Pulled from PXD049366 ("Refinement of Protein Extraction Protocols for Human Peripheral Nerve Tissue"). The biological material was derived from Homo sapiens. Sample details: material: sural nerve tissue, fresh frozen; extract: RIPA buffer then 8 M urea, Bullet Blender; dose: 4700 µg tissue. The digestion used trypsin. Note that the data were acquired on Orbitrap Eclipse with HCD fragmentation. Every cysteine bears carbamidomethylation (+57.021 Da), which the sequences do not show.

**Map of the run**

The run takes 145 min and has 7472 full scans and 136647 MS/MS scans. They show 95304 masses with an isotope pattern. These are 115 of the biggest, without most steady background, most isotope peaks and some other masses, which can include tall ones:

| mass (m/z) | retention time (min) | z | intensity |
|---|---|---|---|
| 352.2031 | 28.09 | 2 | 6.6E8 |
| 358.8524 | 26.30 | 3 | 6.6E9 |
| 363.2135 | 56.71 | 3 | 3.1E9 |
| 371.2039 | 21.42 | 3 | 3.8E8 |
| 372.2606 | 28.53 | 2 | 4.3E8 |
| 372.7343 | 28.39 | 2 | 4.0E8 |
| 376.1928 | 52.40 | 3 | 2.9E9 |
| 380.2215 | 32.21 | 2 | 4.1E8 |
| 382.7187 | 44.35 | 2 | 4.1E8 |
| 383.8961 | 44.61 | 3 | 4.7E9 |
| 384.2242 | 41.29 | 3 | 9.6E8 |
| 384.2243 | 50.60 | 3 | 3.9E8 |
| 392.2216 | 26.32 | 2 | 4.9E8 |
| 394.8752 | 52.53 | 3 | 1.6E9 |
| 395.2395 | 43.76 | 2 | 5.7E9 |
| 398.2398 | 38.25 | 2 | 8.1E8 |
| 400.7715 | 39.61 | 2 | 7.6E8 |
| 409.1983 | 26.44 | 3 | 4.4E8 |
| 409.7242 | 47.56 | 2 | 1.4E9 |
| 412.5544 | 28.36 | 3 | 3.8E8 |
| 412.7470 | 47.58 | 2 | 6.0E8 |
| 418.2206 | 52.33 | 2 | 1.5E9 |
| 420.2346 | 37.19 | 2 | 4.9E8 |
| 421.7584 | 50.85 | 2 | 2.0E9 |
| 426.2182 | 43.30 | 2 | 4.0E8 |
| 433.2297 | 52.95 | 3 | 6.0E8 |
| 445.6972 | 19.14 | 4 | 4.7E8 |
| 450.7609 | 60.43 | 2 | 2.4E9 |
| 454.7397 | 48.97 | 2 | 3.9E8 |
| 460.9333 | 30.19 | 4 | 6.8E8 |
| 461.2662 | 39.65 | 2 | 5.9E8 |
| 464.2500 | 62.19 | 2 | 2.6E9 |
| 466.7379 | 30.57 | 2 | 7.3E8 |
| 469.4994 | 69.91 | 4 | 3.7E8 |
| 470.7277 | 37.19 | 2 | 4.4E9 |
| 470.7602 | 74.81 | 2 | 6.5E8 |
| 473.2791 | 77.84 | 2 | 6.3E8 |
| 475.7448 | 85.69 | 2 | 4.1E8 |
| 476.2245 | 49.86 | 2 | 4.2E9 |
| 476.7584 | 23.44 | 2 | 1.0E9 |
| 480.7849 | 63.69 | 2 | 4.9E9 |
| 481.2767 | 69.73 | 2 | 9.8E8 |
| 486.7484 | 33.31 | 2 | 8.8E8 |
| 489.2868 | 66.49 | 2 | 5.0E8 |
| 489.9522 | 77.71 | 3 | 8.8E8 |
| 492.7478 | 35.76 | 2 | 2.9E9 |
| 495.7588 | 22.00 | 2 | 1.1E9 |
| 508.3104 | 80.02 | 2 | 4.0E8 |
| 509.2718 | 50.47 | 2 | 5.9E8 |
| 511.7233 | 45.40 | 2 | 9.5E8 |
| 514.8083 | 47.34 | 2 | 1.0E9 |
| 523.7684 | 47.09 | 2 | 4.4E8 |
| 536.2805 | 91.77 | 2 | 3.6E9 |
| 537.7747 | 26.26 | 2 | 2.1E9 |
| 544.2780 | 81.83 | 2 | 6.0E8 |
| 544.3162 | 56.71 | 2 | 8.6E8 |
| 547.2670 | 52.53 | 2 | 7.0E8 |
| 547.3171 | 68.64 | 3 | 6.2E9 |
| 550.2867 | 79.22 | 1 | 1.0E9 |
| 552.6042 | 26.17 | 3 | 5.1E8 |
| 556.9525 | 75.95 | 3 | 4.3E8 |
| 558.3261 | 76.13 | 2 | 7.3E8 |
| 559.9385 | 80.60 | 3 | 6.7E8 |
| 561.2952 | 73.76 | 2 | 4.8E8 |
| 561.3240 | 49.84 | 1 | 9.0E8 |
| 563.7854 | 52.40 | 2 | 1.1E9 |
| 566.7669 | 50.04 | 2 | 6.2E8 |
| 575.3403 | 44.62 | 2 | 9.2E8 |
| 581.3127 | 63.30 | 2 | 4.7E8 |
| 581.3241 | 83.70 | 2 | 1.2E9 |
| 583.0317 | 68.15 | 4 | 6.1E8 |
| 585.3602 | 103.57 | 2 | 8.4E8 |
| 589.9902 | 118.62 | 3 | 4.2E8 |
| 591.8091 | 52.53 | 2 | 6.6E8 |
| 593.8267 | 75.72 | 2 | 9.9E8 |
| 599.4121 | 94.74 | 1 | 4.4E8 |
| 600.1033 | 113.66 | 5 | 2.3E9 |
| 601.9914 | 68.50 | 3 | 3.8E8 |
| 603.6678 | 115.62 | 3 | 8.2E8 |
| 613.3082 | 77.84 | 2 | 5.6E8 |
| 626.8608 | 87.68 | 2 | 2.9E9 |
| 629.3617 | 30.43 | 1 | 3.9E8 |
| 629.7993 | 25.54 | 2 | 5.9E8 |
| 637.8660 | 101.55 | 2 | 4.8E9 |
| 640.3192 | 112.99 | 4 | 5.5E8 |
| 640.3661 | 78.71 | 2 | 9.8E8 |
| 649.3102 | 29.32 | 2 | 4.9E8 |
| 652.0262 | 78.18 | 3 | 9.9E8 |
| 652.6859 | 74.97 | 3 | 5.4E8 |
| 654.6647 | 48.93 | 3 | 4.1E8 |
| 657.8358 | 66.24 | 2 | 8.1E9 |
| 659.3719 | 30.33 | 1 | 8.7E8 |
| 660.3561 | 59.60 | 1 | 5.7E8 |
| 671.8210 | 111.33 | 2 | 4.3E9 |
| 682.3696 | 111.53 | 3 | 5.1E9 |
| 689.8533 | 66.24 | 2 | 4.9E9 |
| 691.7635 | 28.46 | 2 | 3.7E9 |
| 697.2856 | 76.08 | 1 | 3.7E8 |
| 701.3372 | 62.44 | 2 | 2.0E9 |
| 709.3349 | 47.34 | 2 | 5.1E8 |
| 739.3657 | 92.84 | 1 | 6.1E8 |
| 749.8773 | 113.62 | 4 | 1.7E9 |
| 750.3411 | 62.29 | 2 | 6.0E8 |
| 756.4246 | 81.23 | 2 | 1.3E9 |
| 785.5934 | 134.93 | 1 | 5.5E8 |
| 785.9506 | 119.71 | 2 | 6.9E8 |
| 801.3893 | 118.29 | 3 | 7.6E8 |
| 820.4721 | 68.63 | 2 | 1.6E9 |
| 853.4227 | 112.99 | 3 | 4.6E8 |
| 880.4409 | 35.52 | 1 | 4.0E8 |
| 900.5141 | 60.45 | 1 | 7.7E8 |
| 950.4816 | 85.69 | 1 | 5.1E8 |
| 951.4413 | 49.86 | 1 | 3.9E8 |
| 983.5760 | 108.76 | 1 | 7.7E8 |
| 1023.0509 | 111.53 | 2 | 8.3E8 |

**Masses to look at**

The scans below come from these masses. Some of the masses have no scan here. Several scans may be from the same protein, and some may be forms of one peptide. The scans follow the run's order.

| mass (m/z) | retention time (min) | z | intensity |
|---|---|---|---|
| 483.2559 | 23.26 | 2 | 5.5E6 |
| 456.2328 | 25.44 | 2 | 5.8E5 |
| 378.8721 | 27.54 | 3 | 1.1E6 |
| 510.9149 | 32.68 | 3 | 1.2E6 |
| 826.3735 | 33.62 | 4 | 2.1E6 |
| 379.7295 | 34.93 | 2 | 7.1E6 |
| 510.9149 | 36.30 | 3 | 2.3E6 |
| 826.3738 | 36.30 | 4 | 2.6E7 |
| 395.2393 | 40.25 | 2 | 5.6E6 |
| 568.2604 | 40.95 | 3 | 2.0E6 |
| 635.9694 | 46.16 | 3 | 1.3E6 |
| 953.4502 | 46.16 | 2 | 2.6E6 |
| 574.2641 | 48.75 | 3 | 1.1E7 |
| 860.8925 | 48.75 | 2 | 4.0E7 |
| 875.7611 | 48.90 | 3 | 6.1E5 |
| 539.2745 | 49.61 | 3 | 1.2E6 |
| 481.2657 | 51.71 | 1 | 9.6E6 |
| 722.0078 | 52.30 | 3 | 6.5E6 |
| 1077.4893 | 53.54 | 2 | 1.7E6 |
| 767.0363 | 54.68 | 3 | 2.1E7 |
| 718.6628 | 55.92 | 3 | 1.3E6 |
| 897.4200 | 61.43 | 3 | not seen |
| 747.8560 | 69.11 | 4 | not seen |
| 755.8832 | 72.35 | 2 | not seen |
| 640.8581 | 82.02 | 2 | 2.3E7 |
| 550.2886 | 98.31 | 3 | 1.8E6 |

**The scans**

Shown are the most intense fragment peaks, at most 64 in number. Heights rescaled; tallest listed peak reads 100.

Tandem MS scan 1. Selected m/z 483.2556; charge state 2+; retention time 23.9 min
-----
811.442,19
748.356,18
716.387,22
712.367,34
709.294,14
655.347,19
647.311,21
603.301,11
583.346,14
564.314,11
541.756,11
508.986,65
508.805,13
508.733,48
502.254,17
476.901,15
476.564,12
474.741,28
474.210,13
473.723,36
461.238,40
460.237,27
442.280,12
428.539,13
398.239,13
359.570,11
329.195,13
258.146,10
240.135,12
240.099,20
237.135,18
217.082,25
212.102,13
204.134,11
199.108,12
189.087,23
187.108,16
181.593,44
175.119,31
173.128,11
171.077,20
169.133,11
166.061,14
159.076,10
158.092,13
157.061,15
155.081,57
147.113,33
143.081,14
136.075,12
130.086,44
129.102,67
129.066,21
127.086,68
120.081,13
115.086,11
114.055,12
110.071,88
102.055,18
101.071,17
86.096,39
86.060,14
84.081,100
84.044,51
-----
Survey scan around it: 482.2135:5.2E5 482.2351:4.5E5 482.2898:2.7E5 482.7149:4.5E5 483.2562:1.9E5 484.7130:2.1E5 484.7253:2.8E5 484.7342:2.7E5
Proposed peptide: GPVGP[+15.9949]SGPPGK
Conf.: tentative, 50%
Runners-up: GPVGPSGPP[+15.9949]GK - doubtful, 20%
Positional isomers that this scan does not fully resolve.
Marked peaks (top candidate): 147.113 = y(1) | 204.134 = y(2) | 398.239 = y(4) | 655.347 = y(7) | 712.367 = y(8) | 155.081 = b(2) | 129.102 = y(1)-H2O | 130.086 = y(1)-NH3 | 187.108 = y(2)-NH3 | 647.311 = b(8)-H2O | 127.086 = a(2) | 474.741 = precursor-NH3++ | 84.081 = Imm-K-NH3

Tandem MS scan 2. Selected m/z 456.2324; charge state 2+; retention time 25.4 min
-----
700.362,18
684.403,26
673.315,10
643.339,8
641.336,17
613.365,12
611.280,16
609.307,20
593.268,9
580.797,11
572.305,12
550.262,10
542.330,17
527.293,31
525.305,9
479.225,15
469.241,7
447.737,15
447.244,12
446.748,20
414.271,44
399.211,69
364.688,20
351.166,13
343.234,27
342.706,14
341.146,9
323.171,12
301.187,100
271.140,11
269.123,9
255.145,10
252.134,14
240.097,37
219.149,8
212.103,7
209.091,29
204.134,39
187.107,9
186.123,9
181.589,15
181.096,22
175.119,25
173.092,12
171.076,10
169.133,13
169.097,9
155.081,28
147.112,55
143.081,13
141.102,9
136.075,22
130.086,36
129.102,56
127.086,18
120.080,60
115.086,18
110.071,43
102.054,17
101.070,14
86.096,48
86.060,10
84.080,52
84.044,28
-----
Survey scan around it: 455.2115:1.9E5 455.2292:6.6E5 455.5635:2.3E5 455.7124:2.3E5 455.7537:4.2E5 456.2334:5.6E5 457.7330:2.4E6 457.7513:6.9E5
Proposed peptide: GGPGADGVPGK
Conf.: confident, 99%
Marked peaks: 147.112 = y(1) | 204.134 = y(2) | 301.187 = y(3) | 572.305 = y(6) | 643.339 = y(7) | 700.362 = y(8) | 399.211 = y(9)++ | 212.103 = b(3) | 269.123 = b(4) | 611.280 = b(8) | 129.102 = y(1)-H2O | 130.086 = y(1)-NH3 | 186.123 = y(2)-H2O | 187.107 = y(2)-NH3 | 593.268 = b(8)-H2O | 341.146 = internal PGAD | 84.080 = Imm-K-NH3

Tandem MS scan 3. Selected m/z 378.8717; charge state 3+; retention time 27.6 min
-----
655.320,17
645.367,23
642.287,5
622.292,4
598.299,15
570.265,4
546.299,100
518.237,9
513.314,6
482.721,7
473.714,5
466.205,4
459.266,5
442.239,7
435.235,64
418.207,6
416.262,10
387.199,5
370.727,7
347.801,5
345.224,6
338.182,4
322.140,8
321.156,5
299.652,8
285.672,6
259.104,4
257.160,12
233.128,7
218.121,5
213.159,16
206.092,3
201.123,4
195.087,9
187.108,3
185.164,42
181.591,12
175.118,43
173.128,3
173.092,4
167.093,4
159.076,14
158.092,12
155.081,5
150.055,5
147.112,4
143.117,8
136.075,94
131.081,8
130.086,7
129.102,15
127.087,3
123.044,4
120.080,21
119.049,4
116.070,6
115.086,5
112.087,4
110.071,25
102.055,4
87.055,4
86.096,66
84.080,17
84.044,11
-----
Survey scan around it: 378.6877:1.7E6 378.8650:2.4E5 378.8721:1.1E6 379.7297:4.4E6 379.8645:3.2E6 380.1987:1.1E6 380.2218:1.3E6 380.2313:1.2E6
Proposed peptide: PGPAGANGAPGLR
Conf.: tentative, 50%
Marked peaks: 175.118 = y(1) | 345.224 = y(3) | 513.314 = y(5) | 257.160 = y(5)++ | 285.672 = y(6)++ | 442.239 = y(10)++ | 155.081 = b(2) | 622.292 = b(8) | 158.092 = y(1)-NH3 | 127.087 = a(2) | 86.096 = Imm-L/I | 87.055 = Imm-N | 112.087 = Imm-R-NH3

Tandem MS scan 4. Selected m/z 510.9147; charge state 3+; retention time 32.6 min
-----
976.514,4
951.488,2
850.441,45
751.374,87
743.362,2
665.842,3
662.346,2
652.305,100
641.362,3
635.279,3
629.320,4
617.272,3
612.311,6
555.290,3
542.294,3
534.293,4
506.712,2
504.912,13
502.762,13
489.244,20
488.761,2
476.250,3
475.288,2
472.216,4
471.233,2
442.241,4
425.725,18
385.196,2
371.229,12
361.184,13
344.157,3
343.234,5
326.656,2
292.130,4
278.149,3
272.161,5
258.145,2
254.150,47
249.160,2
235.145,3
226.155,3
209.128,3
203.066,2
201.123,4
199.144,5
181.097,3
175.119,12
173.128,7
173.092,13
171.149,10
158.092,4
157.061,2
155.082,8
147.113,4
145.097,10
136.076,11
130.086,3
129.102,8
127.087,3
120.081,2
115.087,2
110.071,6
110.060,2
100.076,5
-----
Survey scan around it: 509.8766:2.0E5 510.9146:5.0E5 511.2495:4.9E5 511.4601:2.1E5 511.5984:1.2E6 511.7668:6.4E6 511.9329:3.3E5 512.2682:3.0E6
Proposed peptide: DGTSGHPGPIGP[+15.9949]P[+15.9949]GPR
Conf.: doubtful, 35%
Marked peaks: 175.119 = y(1) | 442.241 = y(4) | 555.290 = y(5) | 278.149 = y(5)++ | 612.311 = y(6) | 976.514 = y(10) | 488.761 = y(10)++ | 629.320 = y(13)++ | 158.092 = y(1)-NH3 | 504.912 = precursor-H2O+++ | 110.071 = Imm-H

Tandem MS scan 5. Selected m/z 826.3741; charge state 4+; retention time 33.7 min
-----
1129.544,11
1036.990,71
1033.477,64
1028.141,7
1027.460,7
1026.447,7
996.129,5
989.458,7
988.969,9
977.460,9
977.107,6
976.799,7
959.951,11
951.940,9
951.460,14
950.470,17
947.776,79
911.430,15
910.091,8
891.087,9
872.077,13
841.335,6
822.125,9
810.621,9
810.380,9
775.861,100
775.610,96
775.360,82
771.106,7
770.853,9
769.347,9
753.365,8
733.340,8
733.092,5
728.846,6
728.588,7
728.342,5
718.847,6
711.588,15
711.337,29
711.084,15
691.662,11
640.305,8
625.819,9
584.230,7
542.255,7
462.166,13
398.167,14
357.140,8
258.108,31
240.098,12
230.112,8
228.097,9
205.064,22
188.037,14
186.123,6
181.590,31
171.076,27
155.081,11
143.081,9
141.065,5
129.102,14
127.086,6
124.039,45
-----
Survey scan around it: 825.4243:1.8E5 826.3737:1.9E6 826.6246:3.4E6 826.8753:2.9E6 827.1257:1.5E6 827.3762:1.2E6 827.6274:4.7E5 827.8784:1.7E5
Proposed peptide: GM[+15.9949]P[+15.9949]GSP[+15.9949]GGPGSDGKPGPP[+15.9949]GSQGESGRP[+15.9949]GPP[+15.9949]GPSGPR
Conf.: doubtful, 30%
Marked peaks: 950.470 = y(10) | 625.819 = y(13)++ | 718.847 = y(15)++ | 911.430 = y(19)++ | 959.951 = y(20)++ | 640.305 = y(20)+++ | 1036.990 = y(22)++ | 691.662 = y(22)+++ | 1129.544 = y(24)++ | 753.365 = y(24)+++ | 872.077 = y(28)+++ | 891.087 = y(29)+++ | 910.091 = y(30)+++ | 947.776 = y(31)+++ | 1033.477 = y(34)+++ | 775.360 = y(34)++++ | 205.064 = b(2) | 462.166 = b(5) | 141.065 = b(2)-CH4SO | 398.167 = b(5)-CH4SO | 822.125 = precursor-NH3++++ | 228.097 = internal P[+15.9949]GG | 240.098 = internal P[+15.9949]GS-H2O | 258.108 = internal P[+15.9949]GS | 357.140 = internal PGSD | 542.255 = internal PGSDGK | 775.610 = y(34)++++ 13C | 775.861 = y(34)++++ 13C2

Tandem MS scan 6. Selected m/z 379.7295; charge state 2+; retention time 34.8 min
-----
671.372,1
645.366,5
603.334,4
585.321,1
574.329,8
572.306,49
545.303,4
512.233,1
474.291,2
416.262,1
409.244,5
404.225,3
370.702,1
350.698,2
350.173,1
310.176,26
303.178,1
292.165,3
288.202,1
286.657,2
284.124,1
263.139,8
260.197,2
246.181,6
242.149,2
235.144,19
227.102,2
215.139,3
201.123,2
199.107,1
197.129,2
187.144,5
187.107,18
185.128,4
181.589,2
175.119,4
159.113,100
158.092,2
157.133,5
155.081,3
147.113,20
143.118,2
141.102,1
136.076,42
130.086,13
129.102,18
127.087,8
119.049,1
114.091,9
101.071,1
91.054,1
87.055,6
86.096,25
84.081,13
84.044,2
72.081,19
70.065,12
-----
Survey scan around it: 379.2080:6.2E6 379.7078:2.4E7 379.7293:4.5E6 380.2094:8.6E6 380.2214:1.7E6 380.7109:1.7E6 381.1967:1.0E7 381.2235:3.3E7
Proposed peptide: IAGITGAR
Conf.: leaning, 80%
Marked peaks: 175.119 = y(1) | 303.178 = y(3) | 404.225 = y(4) | 574.329 = y(6) | 645.366 = y(7) | 185.128 = b(2) | 242.149 = b(3) | 158.092 = y(1)-NH3 | 157.133 = a(2) | 86.096 = Imm-L/I

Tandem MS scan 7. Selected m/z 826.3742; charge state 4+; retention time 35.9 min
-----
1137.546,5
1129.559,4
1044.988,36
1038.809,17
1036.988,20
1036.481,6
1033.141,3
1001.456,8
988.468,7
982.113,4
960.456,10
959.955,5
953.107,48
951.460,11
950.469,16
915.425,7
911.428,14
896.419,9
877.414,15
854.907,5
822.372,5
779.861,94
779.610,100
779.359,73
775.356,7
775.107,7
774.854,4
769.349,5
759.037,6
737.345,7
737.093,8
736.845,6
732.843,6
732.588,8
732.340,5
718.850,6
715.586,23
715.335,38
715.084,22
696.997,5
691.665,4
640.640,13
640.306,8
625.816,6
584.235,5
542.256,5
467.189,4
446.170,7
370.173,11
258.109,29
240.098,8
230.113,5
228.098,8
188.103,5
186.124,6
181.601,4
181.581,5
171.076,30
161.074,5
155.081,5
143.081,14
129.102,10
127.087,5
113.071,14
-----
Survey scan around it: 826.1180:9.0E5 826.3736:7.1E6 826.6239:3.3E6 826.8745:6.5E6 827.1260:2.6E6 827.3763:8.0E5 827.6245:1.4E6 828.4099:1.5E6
Proposed peptide: GMP[+15.9949]GSP[+15.9949]GGPGSDGKP[+15.9949]GPP[+15.9949]GSQGESGRP[+15.9949]GPP[+15.9949]GPSGPR
Conf.: doubtful, 15%
Runners-up: GMP[+15.9949]GSPGGP[+15.9949]GSDGKP[+15.9949]GPP[+15.9949]GSQGESGRP[+15.9949]GPP[+15.9949]GPSGPR - doubtful, 15%
Positional isomers that this scan does not fully resolve.
Marked peaks (top candidate): 950.469 = y(10) | 625.816 = y(13)++ | 718.850 = y(15)++ | 854.907 = y(18)++ | 911.428 = y(19)++ | 959.955 = y(20)++ | 640.306 = y(20)+++ | 988.468 = y(21)++ | 1044.988 = y(22)++ | 696.997 = y(22)+++ | 1137.546 = y(24)++ | 877.414 = y(28)+++ | 896.419 = y(29)+++ | 915.425 = y(30)+++ | 953.107 = y(31)+++ | 982.113 = y(32)+++ | 1038.809 = y(34)+++ | 779.359 = y(34)++++ | 446.170 = b(5) | 1036.481 = y(22)-NH3++ | 161.074 = a(2) | 228.098 = internal P[+15.9949]GG | 240.098 = internal P[+15.9949]GS-H2O | 258.109 = internal P[+15.9949]GS | 542.256 = internal PGSDGK | 640.640 = y(20)+++ 13C | 779.610 = y(34)++++ 13C | 779.861 = y(34)++++ 13C2 | 960.456 = y(20)++ 13C

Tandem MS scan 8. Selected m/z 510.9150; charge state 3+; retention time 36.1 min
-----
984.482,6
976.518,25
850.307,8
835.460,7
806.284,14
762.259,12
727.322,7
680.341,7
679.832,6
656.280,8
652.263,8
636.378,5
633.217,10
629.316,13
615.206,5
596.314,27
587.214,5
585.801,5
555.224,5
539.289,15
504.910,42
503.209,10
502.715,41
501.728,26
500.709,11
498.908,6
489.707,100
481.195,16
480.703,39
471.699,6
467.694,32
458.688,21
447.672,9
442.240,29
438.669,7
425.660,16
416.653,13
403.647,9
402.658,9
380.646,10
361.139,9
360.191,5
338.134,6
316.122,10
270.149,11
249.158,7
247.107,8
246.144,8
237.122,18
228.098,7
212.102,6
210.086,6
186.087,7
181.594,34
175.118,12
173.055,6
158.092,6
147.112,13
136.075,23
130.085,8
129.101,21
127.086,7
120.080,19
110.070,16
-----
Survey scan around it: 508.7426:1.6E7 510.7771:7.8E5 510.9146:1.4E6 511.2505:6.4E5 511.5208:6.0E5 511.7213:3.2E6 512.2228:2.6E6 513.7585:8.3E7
Proposed peptide: DGTSGHP[+15.9949]GPIGPP[+15.9949]GPR
Conf.: leaning, 65%
Runners-up: DGTSGHPGP[+15.9949]IGPP[+15.9949]GPR - doubtful, 5%
Positional isomers that this scan does not fully resolve.
Marked peaks (top candidate): 175.118 = y(1) | 442.240 = y(4) | 539.289 = y(5) | 270.149 = y(5)++ | 596.314 = y(6) | 976.518 = y(10) | 585.801 = y(12)++ | 629.316 = y(13)++ | 679.832 = y(14)++ | 173.055 = b(2) | 361.139 = b(4) | 158.092 = y(1)-NH3 | 504.910 = precursor-H2O+++ | 110.070 = Imm-H

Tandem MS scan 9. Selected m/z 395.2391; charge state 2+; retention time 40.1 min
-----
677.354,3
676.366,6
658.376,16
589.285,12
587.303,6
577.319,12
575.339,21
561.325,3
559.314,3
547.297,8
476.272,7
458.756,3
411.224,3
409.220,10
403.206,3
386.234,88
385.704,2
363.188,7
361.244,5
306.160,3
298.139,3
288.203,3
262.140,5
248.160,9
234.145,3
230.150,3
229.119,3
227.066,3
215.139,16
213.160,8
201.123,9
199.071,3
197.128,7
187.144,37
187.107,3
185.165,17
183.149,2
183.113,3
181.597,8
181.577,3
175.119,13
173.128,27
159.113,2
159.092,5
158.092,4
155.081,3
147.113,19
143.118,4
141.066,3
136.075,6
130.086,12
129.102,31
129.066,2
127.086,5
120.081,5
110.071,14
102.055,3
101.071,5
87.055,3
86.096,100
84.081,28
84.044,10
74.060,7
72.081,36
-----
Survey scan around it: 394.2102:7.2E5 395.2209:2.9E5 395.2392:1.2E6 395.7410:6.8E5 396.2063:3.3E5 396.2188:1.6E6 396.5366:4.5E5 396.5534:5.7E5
Proposed peptide: TLVITDK
Conf.: leaning, 80%
Runners-up: TLVELSK - doubtful, 10%; LVTDLTK - doubtful, 5%
The fragments do not clearly separate these candidates.
Marked peaks (top candidate): 147.113 = y(1) | 262.140 = y(2) | 363.188 = y(3) | 476.272 = y(4) | 575.339 = y(5) | 215.139 = b(2) | 129.102 = y(1)-H2O | 130.086 = y(1)-NH3 | 197.128 = b(2)-H2O | 74.060 = a(1) | 187.144 = a(2) | 386.234 = precursor-H2O++ | 185.165 = internal LV-CO | 213.160 = internal LV | 72.081 = Imm-V | 84.081 = Imm-K-NH3 | 86.096 = Imm-L/I

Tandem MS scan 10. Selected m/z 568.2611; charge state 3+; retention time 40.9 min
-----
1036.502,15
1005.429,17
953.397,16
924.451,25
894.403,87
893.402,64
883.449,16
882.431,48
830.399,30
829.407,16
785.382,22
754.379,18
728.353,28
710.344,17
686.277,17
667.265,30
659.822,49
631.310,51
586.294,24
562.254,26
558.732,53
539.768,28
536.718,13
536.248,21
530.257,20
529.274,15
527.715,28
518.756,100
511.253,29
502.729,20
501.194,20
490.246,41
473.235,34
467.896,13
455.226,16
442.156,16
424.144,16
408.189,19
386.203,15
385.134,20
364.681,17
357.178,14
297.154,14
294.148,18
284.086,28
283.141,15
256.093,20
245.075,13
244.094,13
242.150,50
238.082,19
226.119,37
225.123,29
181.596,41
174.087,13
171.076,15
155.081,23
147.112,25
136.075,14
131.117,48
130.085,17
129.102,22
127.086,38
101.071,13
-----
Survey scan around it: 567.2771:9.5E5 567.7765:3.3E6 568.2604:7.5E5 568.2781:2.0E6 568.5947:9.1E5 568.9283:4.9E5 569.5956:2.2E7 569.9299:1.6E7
Proposed peptide: N[-17.0265]GETGPQGPPGPTGPGGDK
Conf.: leaning, 70%
Marked peaks: 147.112 = y(1) | 473.235 = y(5) | 530.257 = y(6) | 631.310 = y(7) | 728.353 = y(8) | 364.681 = y(8)++ | 785.382 = y(9) | 882.431 = y(10) | 490.246 = y(11)++ | 1036.502 = y(12) | 518.756 = y(12)++ | 659.822 = y(15)++ | 710.344 = y(16)++ | 284.086 = b(3) | 385.134 = b(4) | 442.156 = b(5) | 667.265 = b(7) | 129.102 = y(1)-H2O | 130.085 = y(1)-NH3 | 455.226 = y(5)-H2O | 424.144 = b(5)-H2O | 256.093 = a(3) | 562.254 = precursor-H2O+++ | 283.141 = internal GPQ | 101.071 = Imm-Q

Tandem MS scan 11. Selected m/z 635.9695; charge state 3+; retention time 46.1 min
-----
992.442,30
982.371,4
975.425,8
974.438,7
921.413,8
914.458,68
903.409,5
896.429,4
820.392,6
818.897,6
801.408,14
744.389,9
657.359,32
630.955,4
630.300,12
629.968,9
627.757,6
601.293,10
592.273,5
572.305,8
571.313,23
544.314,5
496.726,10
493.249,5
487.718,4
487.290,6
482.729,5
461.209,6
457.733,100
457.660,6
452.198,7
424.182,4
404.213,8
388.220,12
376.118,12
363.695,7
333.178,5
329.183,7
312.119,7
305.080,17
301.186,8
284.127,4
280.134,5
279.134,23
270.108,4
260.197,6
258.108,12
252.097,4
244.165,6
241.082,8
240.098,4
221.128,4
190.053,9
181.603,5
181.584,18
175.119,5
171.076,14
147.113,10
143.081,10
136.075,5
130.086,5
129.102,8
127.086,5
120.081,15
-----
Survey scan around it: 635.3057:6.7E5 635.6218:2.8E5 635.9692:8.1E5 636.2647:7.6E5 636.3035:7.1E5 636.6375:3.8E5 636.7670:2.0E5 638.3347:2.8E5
Proposed peptide: DGPPGPAGNTGAP[+15.9949]GSP[+15.9949]GVSGPK
Conf.: fairly confident, 90%
Marked peaks: 147.113 = y(1) | 244.165 = y(2) | 301.186 = y(3) | 388.220 = y(4) | 487.290 = y(5) | 544.314 = y(6) | 657.359 = y(7) | 329.183 = y(7)++ | 744.389 = y(8) | 801.408 = y(9) | 914.458 = y(10) | 457.733 = y(10)++ | 493.249 = y(11)++ | 818.897 = y(19)++ | 270.108 = b(3) | 424.182 = b(5) | 592.273 = b(7) | 921.413 = b(11) | 992.442 = b(12) | 129.102 = y(1)-H2O | 130.086 = y(1)-NH3 | 363.695 = y(8)-H2O++ | 252.097 = b(3)-H2O | 974.438 = b(12)-H2O | 975.425 = b(12)-NH3 | 629.968 = precursor-H2O+++ | 630.300 = precursor-NH3+++ | 143.081 = internal P[+15.9949]G-CO | 171.076 = internal P[+15.9949]G | 240.098 = internal P[+15.9949]GS-H2O | 258.108 = internal P[+15.9949]GS

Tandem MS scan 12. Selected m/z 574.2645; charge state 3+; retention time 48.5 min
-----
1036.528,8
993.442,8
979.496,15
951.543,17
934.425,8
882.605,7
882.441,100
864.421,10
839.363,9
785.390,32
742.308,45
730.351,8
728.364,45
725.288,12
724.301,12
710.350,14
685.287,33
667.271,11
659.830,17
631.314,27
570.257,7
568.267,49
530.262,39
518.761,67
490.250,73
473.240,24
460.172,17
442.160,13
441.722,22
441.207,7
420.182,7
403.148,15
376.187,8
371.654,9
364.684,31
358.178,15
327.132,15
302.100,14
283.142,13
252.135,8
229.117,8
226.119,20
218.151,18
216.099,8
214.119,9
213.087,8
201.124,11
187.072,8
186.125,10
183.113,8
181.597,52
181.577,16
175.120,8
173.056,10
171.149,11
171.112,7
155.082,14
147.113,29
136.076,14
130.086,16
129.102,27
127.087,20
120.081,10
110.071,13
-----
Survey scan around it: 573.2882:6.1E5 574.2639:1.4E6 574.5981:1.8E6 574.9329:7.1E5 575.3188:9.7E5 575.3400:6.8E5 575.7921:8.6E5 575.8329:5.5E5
Proposed peptide: N[+0.9840]GETGPQGPPGPTGPGGDK
Conf.: confident, 98%
Marked peaks: 147.113 = y(1) | 376.187 = y(4) | 473.240 = y(5) | 530.262 = y(6) | 631.314 = y(7) | 728.364 = y(8) | 364.684 = y(8)++ | 785.390 = y(9) | 882.441 = y(10) | 441.722 = y(10)++ | 979.496 = y(11) | 490.250 = y(11)++ | 1036.528 = y(12) | 518.761 = y(12)++ | 659.830 = y(15)++ | 710.350 = y(16)++ | 173.056 = b(2) | 302.100 = b(3) | 403.148 = b(4) | 460.172 = b(5) | 685.287 = b(7) | 742.308 = b(8) | 839.363 = b(9) | 993.442 = b(11) | 129.102 = y(1)-H2O | 130.086 = y(1)-NH3 | 358.178 = y(4)-H2O | 864.421 = y(10)-H2O | 442.160 = b(5)-H2O | 667.271 = b(7)-H2O | 724.301 = b(8)-H2O | 725.288 = b(8)-NH3 | 568.267 = precursor-H2O+++ | 127.087 = internal GP-CO | 155.082 = internal GP | 187.072 = internal GE | 226.119 = internal PQ | 252.135 = internal GPP | 283.142 = internal GPQ | 327.132 = internal PGGD

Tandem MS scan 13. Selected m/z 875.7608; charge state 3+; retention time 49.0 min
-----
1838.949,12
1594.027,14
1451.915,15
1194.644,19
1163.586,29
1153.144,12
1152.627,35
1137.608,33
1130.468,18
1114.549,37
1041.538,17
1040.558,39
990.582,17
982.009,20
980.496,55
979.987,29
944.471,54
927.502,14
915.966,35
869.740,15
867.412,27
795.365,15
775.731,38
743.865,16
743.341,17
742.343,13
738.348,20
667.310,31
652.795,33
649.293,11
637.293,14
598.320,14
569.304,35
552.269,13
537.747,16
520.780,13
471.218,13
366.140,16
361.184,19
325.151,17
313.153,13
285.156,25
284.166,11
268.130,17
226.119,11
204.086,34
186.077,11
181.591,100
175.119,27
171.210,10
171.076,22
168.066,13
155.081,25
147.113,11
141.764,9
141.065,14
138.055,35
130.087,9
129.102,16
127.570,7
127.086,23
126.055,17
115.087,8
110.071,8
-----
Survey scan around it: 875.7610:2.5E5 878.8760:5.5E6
Proposed peptide: GEGGPP[+15.9949]GVAGPP[+15.9949]GGSGPAGPP[+15.9949]GPQGVKGER
Conf.: doubtful, 35%
Marked peaks: 175.119 = y(1) | 361.184 = y(3) | 927.502 = y(9) | 1040.558 = y(10) | 520.780 = y(10)++ | 1137.608 = y(11) | 569.304 = y(11)++ | 1194.644 = y(12) | 915.966 = y(20)++ | 944.471 = y(21)++ | 979.987 = y(22)++ | 1114.549 = y(25)++ | 667.310 = b(8) | 738.348 = b(9) | 795.365 = b(10) | 649.293 = b(8)-H2O | 226.119 = internal AGP | 268.130 = internal GPP[+15.9949] | 285.156 = internal QGV | 313.153 = internal SGPA | 325.151 = internal GGPP[+15.9949] | 980.496 = y(22)++ 13C

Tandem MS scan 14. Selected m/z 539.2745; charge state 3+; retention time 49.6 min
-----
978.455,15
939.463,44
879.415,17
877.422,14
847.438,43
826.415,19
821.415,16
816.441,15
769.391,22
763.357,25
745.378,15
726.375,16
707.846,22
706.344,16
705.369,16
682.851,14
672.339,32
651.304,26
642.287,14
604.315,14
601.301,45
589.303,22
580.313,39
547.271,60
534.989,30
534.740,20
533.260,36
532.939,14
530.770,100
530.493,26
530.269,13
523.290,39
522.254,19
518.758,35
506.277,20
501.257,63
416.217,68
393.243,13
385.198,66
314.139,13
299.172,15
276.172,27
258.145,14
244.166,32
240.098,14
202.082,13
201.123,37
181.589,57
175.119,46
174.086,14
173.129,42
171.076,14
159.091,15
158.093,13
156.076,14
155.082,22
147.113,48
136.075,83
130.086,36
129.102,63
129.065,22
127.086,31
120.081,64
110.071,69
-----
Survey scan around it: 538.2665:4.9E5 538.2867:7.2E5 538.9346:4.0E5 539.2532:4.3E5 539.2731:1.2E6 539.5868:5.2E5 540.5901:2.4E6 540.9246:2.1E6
Proposed peptide: GPTGPIGPP[+15.9949]GPAGQPGDK
Conf.: leaning, 75%
Marked peaks: 147.113 = y(1) | 416.217 = y(4) | 601.301 = y(6) | 672.339 = y(7) | 769.391 = y(8) | 385.198 = y(8)++ | 826.415 = y(9) | 939.463 = y(10) | 518.758 = y(11)++ | 547.271 = y(12)++ | 155.082 = b(2) | 523.290 = b(6) | 580.313 = b(7) | 847.438 = b(10) | 129.102 = y(1)-H2O | 130.086 = y(1)-NH3 | 127.086 = a(2)

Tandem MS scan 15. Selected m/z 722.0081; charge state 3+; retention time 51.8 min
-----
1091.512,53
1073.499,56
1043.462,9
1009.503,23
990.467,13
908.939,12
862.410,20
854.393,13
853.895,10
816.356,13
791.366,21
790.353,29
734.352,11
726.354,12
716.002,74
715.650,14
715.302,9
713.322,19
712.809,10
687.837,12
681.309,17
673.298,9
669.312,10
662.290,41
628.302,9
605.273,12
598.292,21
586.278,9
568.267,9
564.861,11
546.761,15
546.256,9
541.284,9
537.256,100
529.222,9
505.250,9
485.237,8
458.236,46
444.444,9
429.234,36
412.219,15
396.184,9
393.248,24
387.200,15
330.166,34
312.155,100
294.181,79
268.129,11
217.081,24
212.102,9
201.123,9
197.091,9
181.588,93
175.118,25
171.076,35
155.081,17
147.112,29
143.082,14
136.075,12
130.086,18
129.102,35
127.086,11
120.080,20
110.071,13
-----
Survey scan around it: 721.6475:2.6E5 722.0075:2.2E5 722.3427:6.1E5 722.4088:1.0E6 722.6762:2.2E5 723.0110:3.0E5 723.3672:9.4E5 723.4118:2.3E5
Proposed peptide: GAAGPP[+15.9949]GPP[+15.9949]GAAGTP[+15.9949]GLQGM[+15.9949]PGER
Conf.: doubtful, 30%
Marked peaks: 175.118 = y(1) | 458.236 = y(4) | 605.273 = y(5) | 662.290 = y(6) | 790.353 = y(7) | 1073.499 = y(10) | 537.256 = y(10)++ | 734.352 = b(9) | 791.366 = b(10) | 862.410 = b(11) | 990.467 = b(13) | 1091.512 = b(14) | 598.292 = y(6)-CH4SO | 726.354 = y(7)-CH4SO | 1009.503 = y(10)-CH4SO | 716.002 = precursor-H2O+++ | 268.129 = internal GPP[+15.9949] | 412.219 = internal P[+15.9949]GLQ

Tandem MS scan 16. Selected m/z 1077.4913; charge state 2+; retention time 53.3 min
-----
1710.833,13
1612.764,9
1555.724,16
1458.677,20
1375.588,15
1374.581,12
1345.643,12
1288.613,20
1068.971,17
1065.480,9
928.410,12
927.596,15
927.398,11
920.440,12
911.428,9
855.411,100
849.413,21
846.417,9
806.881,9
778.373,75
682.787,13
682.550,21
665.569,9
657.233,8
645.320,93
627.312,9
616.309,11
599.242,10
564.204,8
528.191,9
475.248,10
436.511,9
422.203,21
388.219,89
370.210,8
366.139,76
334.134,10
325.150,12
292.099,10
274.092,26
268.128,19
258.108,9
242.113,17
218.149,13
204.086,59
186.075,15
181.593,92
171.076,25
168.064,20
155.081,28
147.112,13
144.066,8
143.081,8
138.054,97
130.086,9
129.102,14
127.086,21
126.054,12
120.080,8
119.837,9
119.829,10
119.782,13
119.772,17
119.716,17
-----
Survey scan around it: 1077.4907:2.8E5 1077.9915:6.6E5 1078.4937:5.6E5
Proposed peptide: GSDGQPGPP[+15.9949]GPP[+15.9949]GTAGFP[+15.9949]GSP[+15.9949]GAK
Conf.: leaning, 70%
Marked peaks: 147.112 = y(1) | 218.149 = y(2) | 388.219 = y(4) | 475.248 = y(5) | 645.320 = y(7) | 849.413 = y(9) | 920.440 = y(10) | 1288.613 = y(14) | 1345.643 = y(15) | 1458.677 = y(16) | 1555.724 = y(17) | 778.373 = y(17)++ | 1612.764 = y(18) | 806.881 = y(18)++ | 855.411 = y(19)++ | 599.242 = b(7) | 129.102 = y(1)-H2O | 130.086 = y(1)-NH3 | 370.210 = y(4)-H2O | 627.312 = y(7)-H2O | 846.417 = y(19)-H2O++ | 1068.971 = precursor-NH3++ | 127.086 = internal PG-CO | 143.081 = internal P[+15.9949]G-CO | 155.081 = internal PG | 171.076 = internal P[+15.9949]G | 242.113 = internal P[+15.9949]GA | 258.108 = internal P[+15.9949]GS | 268.128 = internal GPP[+15.9949] | 325.150 = internal GPP[+15.9949]G | 422.203 = internal PGPP[+15.9949]G | 120.080 = Imm-F

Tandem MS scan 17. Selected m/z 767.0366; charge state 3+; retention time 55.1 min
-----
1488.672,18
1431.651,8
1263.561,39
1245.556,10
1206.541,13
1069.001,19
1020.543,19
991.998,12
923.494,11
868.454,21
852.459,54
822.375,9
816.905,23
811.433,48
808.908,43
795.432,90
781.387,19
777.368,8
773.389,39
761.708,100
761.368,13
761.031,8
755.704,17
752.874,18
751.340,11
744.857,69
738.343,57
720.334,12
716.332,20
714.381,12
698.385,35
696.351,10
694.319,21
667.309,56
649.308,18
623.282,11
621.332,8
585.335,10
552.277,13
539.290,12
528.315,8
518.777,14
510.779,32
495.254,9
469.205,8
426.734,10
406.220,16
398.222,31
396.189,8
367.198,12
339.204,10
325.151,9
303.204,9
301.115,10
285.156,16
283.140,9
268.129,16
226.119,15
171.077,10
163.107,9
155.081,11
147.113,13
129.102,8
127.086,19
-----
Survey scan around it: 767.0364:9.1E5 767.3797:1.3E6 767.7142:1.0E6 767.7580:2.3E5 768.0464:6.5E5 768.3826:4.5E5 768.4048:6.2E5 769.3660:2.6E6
Proposed peptide: GEGGPP[+15.9949]GVAGP[+15.9949]P[+15.9949]GGSGPAGPP[+15.9949]GPQGVK
Conf.: leaning, 65%
Marked peaks: 147.113 = y(1) | 303.204 = y(3) | 528.315 = y(5) | 585.335 = y(6) | 698.385 = y(7) | 795.432 = y(8) | 398.222 = y(8)++ | 852.459 = y(9) | 426.734 = y(9)++ | 923.494 = y(10) | 1020.543 = y(11) | 510.779 = y(11)++ | 539.290 = y(12)++ | 696.351 = y(16)++ | 752.874 = y(17)++ | 781.387 = y(18)++ | 816.905 = y(19)++ | 301.115 = b(4) | 667.309 = b(8) | 738.343 = b(9) | 129.102 = y(1)-H2O | 720.334 = b(9)-H2O | 761.031 = precursor-H2O+++ | 761.368 = precursor-NH3+++ | 127.086 = internal GP-CO | 155.081 = internal GP | 171.077 = internal P[+15.9949]G | 226.119 = internal PQ | 268.129 = internal GPP[+15.9949] | 283.140 = internal GPQ | 285.156 = internal QGV | 325.151 = internal GGPP[+15.9949] | 367.198 = internal PP[+15.9949]GV | 396.189 = internal P[+15.9949]GPQ | 469.205 = internal P[+15.9949]GGSGP | 495.254 = internal PP[+15.9949]GVAG | 552.277 = internal P[+15.9949]GPQGV

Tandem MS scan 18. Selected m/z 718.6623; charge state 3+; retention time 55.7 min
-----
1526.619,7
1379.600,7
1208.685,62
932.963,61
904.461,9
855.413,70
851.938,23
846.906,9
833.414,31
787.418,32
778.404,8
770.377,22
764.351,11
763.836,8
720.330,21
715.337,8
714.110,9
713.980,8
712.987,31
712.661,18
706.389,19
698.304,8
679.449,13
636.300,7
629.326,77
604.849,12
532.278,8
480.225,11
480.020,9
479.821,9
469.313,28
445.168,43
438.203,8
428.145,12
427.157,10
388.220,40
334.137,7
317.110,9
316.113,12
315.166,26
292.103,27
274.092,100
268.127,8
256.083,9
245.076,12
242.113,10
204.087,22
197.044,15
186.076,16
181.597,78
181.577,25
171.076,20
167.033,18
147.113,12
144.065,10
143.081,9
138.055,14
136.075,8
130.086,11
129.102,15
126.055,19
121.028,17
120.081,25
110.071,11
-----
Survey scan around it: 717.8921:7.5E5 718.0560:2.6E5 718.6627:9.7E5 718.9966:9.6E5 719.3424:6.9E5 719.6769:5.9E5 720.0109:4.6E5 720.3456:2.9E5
Proposed peptide: GSDGQP[+15.9949]GPP[+15.9949]GPP[+15.9949]GTAGFPGSP[+15.9949]GAK
Conf.: doubtful, 30%
Marked peaks: 147.113 = y(1) | 388.220 = y(4) | 532.278 = y(6) | 629.326 = y(7) | 315.166 = y(7)++ | 833.414 = y(9) | 904.461 = y(10) | 770.377 = y(17)++ | 855.413 = y(19)++ | 317.110 = b(4) | 445.168 = b(5) | 129.102 = y(1)-H2O | 130.086 = y(1)-NH3 | 846.906 = y(19)-NH3++ | 427.157 = b(5)-H2O | 428.145 = b(5)-NH3 | 712.661 = precursor-H2O+++ | 712.987 = precursor-NH3+++ | 242.113 = internal PGS | 268.127 = internal P[+15.9949]GP | 120.081 = Imm-F

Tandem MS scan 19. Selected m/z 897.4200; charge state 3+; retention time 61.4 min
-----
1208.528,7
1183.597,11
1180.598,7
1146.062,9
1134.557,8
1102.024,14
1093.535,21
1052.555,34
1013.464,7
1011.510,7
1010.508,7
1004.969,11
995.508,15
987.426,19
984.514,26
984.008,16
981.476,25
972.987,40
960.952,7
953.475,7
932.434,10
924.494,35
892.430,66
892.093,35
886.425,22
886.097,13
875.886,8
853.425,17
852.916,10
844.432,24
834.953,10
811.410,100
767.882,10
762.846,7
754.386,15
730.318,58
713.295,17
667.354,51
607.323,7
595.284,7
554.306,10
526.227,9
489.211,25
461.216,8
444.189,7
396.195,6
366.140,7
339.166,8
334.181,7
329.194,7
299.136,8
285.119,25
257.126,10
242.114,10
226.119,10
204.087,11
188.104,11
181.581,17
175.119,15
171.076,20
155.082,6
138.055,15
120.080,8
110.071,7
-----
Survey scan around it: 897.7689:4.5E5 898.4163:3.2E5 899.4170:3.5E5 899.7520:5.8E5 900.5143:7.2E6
Proposed peptide: GFP[+15.9949]GNP[+15.9949]GAP[+15.9949]GSP[+15.9949]GPAGQQGAIGSP[+15.9949]GPAGPR
Conf.: doubtful, 35%
Marked peaks: 175.119 = y(1) | 329.194 = y(3) | 554.306 = y(6) | 667.354 = y(7) | 334.181 = y(7)++ | 754.386 = y(8) | 811.410 = y(9) | 924.494 = y(10) | 1052.555 = y(12) | 1180.598 = y(13) | 489.211 = b(5) | 730.318 = b(8) | 987.426 = b(11) | 713.295 = b(8)-NH3 | 461.216 = a(5) | 226.119 = internal GPA | 242.114 = internal P[+15.9949]GA | 257.126 = internal AGQ | 285.119 = internal P[+15.9949]GN | 299.136 = internal GAP[+15.9949]G | 339.166 = internal P[+15.9949]GPA | 526.227 = internal P[+15.9949]GNP[+15.9949]GA | 120.080 = Imm-F

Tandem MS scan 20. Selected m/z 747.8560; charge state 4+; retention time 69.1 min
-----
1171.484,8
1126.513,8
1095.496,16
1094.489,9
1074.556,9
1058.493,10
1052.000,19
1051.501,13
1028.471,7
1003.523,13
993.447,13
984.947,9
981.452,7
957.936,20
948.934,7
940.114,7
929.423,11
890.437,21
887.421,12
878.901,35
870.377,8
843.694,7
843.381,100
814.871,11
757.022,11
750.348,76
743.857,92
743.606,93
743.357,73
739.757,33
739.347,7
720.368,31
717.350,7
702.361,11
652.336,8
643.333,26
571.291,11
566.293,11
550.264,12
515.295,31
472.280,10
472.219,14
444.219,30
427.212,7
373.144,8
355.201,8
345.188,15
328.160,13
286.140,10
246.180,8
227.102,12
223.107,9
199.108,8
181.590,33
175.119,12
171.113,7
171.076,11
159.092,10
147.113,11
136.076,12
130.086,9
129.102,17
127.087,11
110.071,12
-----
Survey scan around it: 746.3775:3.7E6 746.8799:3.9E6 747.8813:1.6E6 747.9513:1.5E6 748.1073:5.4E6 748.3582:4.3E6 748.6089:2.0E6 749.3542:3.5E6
Proposed peptide: GPP[+15.9949]GPQGLP[+15.9949]GLAGTAGEP[+15.9949]GRDGNP[+15.9949]GSDGLP[+15.9949]GR
Conf.: tentative, 50%
Runners-up: GP[+15.9949]PGPQGLP[+15.9949]GLAGTAGEP[+15.9949]GRDGNP[+15.9949]GSDGLP[+15.9949]GR - doubtful, 20%
Positional isomers that this scan does not fully resolve.
Marked peaks (top candidate): 175.119 = y(1) | 345.188 = y(3) | 515.295 = y(5) | 717.350 = y(7) | 887.421 = y(9) | 444.219 = y(9)++ | 1058.493 = y(11) | 750.348 = y(15)++ | 814.871 = y(16)++ | 843.381 = y(17)++ | 878.901 = y(18)++ | 929.423 = y(19)++ | 957.936 = y(20)++ | 993.447 = y(21)++ | 757.022 = y(24)+++ | 550.264 = b(6) | 720.368 = b(8) | 890.437 = b(10) | 1003.523 = b(11) | 1074.556 = b(12) | 1051.501 = b(23)++ | 328.160 = y(3)-NH3 | 870.377 = y(18)-NH3++ | 948.934 = y(20)-H2O++ | 984.947 = y(21)-NH3++ | 1126.513 = y(24)-NH3++ | 702.361 = b(8)-H2O | 127.087 = a(2) | 743.357 = precursor-H2O++++ | 743.606 = precursor-NH3++++ | 171.076 = internal P[+15.9949]G | 171.113 = internal GL | 286.140 = internal DGL | 355.201 = internal P[+15.9949]GLA | 566.293 = internal P[+15.9949]GPQGL | 743.857 = precursor-NH3++++ 13C | 1052.000 = b(23)++ 13C

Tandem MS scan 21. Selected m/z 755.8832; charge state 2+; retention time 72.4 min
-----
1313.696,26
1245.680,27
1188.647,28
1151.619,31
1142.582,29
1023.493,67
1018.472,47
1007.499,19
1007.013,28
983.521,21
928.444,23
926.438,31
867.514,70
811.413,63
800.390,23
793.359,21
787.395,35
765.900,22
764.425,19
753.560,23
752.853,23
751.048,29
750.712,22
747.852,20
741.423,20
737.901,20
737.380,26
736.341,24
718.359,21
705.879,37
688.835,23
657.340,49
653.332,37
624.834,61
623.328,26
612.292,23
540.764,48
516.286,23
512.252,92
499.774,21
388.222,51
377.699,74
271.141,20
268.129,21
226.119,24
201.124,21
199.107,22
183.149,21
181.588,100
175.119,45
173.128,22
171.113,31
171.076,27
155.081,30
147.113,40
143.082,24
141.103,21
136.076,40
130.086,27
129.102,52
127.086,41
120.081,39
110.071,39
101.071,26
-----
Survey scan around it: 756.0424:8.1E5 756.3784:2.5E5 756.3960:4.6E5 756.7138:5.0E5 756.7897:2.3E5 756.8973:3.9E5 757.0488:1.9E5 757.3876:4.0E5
Proposed peptide: unknown

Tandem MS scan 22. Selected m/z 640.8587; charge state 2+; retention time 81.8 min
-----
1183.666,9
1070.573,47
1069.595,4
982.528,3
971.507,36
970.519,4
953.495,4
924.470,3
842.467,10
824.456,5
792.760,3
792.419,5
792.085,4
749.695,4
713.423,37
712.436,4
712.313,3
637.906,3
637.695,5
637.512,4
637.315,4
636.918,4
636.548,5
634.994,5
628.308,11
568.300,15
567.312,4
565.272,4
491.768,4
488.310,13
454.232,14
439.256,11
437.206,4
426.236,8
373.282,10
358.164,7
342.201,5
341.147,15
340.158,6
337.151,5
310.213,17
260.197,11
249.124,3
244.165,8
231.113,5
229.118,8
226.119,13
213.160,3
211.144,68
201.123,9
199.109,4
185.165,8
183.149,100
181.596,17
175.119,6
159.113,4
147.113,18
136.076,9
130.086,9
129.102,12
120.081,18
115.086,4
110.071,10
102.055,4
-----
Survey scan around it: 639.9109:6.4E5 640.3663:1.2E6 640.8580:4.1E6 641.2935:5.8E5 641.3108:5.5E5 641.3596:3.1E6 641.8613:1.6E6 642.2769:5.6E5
Proposed peptide: PLDPQELDILK
Conf.: fairly confident, 95%
Marked peaks: 147.113 = y(1) | 260.197 = y(2) | 373.282 = y(3) | 488.310 = y(4) | 1070.573 = y(9) | 1183.666 = y(10) | 211.144 = b(2) | 129.102 = y(1)-H2O | 130.086 = y(1)-NH3 | 183.149 = a(2) | 201.123 = internal LD-CO | 226.119 = internal PQ | 229.118 = internal LD | 341.147 = internal DPQ | 342.201 = internal LDI | 358.164 = internal ELD | 454.232 = internal LDPQ | 102.055 = Imm-E

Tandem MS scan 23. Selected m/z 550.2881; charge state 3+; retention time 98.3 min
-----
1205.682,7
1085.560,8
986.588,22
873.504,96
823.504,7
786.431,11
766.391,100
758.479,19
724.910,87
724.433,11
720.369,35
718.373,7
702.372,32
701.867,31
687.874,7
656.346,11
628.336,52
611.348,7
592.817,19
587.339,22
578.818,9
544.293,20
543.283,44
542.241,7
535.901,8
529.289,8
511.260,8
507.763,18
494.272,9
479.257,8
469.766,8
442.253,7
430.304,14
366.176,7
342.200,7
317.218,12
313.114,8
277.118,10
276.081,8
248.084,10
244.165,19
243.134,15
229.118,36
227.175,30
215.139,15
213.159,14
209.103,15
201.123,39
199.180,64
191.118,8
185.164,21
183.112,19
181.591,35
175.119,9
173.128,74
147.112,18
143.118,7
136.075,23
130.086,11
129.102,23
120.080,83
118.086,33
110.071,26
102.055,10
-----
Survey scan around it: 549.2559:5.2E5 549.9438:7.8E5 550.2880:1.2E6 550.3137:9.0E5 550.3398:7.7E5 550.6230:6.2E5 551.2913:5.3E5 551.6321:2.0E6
Proposed peptide: LELVHHGPMAVAFEV
Conf.: confident, 99%
Marked peaks: 118.086 = y(1) | 766.391 = y(7) | 243.134 = b(2) | 786.431 = b(7) | 507.763 = b(9)++ | 1085.560 = b(10) | 543.283 = b(10)++ | 592.817 = b(11)++ | 628.336 = b(12)++ | 701.867 = b(13)++ | 229.118 = y(2)-H2O | 215.139 = a(2) | 544.293 = precursor-H2O+++ | 342.200 = internal ELV | 102.055 = Imm-E | 110.071 = Imm-H | 120.080 = Imm-F | 702.372 = b(13)++ 13C

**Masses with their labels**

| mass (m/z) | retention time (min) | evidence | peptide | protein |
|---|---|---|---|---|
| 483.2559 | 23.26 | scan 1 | GPVGP[+15.9949]SGPPGK (uncertain) | COL3A1, if the peptide is right |
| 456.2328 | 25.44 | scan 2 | GGPGADGVPGK | COL3A1 |
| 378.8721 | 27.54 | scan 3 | PGPAGANGAPGLR (uncertain) | COL3A1, if the peptide is right |
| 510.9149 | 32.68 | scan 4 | DGTSGHPGPIGP[+15.9949]P[+15.9949]GPR (only a guess) | COL3A1, if the peptide is right |
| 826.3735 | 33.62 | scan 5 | GM[+15.9949]P[+15.9949]GSP[+15.9949]GGPGSDGKPGPP[+15.9949]GSQGESGRP[+15.9949]GPP[+15.9949]GPSGPR (only a guess) | COL3A1, if the peptide is right |
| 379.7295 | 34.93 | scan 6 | IAGITGAR (uncertain) | COL3A1, if the peptide is right |
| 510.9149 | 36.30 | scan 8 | DGTSGHP[+15.9949]GPIGPP[+15.9949]GPR (uncertain) | COL3A1, if the peptide is right |
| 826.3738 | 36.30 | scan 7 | GMP[+15.9949]GSP[+15.9949]GGPGSDGKP[+15.9949]GPP[+15.9949]GSQGESGRP[+15.9949]GPP[+15.9949]GPSGPR (only a guess) | COL3A1, if the peptide is right |
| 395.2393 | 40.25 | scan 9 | TLVITDK (uncertain) | RPL38, if the peptide is right |
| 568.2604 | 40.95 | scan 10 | N[-17.0265]GETGPQGPPGPTGPGGDK (uncertain) | COL3A1, if the peptide is right |
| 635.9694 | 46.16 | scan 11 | DGPPGPAGNTGAP[+15.9949]GSP[+15.9949]GVSGPK | COL3A1 |
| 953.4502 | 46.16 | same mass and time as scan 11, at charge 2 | DGPPGPAGNTGAP[+15.9949]GSP[+15.9949]GVSGPK | COL3A1 |
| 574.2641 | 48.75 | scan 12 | N[+0.9840]GETGPQGPPGPTGPGGDK | COL3A1 |
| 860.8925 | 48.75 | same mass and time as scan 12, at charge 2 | N[+0.9840]GETGPQGPPGPTGPGGDK | COL3A1 |
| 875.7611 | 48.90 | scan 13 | GEGGPP[+15.9949]GVAGPP[+15.9949]GGSGPAGPP[+15.9949]GPQGVKGER (only a guess) | COL3A1, if the peptide is right |
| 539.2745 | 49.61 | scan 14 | GPTGPIGPP[+15.9949]GPAGQPGDK (uncertain) | COL3A1, if the peptide is right |
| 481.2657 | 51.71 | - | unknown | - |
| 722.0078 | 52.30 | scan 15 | GAAGPP[+15.9949]GPP[+15.9949]GAAGTP[+15.9949]GLQGM[+15.9949]PGER (only a guess) | COL3A1, if the peptide is right |
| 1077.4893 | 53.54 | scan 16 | GSDGQPGPP[+15.9949]GPP[+15.9949]GTAGFP[+15.9949]GSP[+15.9949]GAK (uncertain) | COL3A1, if the peptide is right |
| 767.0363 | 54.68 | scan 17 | GEGGPP[+15.9949]GVAGP[+15.9949]P[+15.9949]GGSGPAGPP[+15.9949]GPQGVK (uncertain) | COL3A1, if the peptide is right |
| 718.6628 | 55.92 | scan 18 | GSDGQP[+15.9949]GPP[+15.9949]GPP[+15.9949]GTAGFPGSP[+15.9949]GAK (only a guess) | COL3A1, if the peptide is right |
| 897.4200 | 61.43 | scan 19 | GFP[+15.9949]GNP[+15.9949]GAP[+15.9949]GSP[+15.9949]GPAGQQGAIGSP[+15.9949]GPAGPR (only a guess) | COL3A1, if the peptide is right |
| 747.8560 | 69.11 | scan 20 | GPP[+15.9949]GPQGLP[+15.9949]GLAGTAGEP[+15.9949]GRDGNP[+15.9949]GSDGLP[+15.9949]GR (uncertain) | COL3A1, if the peptide is right |
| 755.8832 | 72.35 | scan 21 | unknown | - |
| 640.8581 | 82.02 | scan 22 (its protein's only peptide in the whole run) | PLDPQELDILK | EGFR (rests on one peptide) |
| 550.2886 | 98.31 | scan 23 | LELVHHGPMAVAFEV | CTSC |

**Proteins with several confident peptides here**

- Scans 2, 11 and 12: 3 peptides of Collagen alpha-1(III) chain (COL3A1, P02461). These scans cover residues 611-629, 747-757 and 902-923 of its 1466 residues. Scans 1, 3, 4, 5, 6, 7, 8, 10, 13, 14, 15, 16, 17, 18, 19 and 20 may belong here too.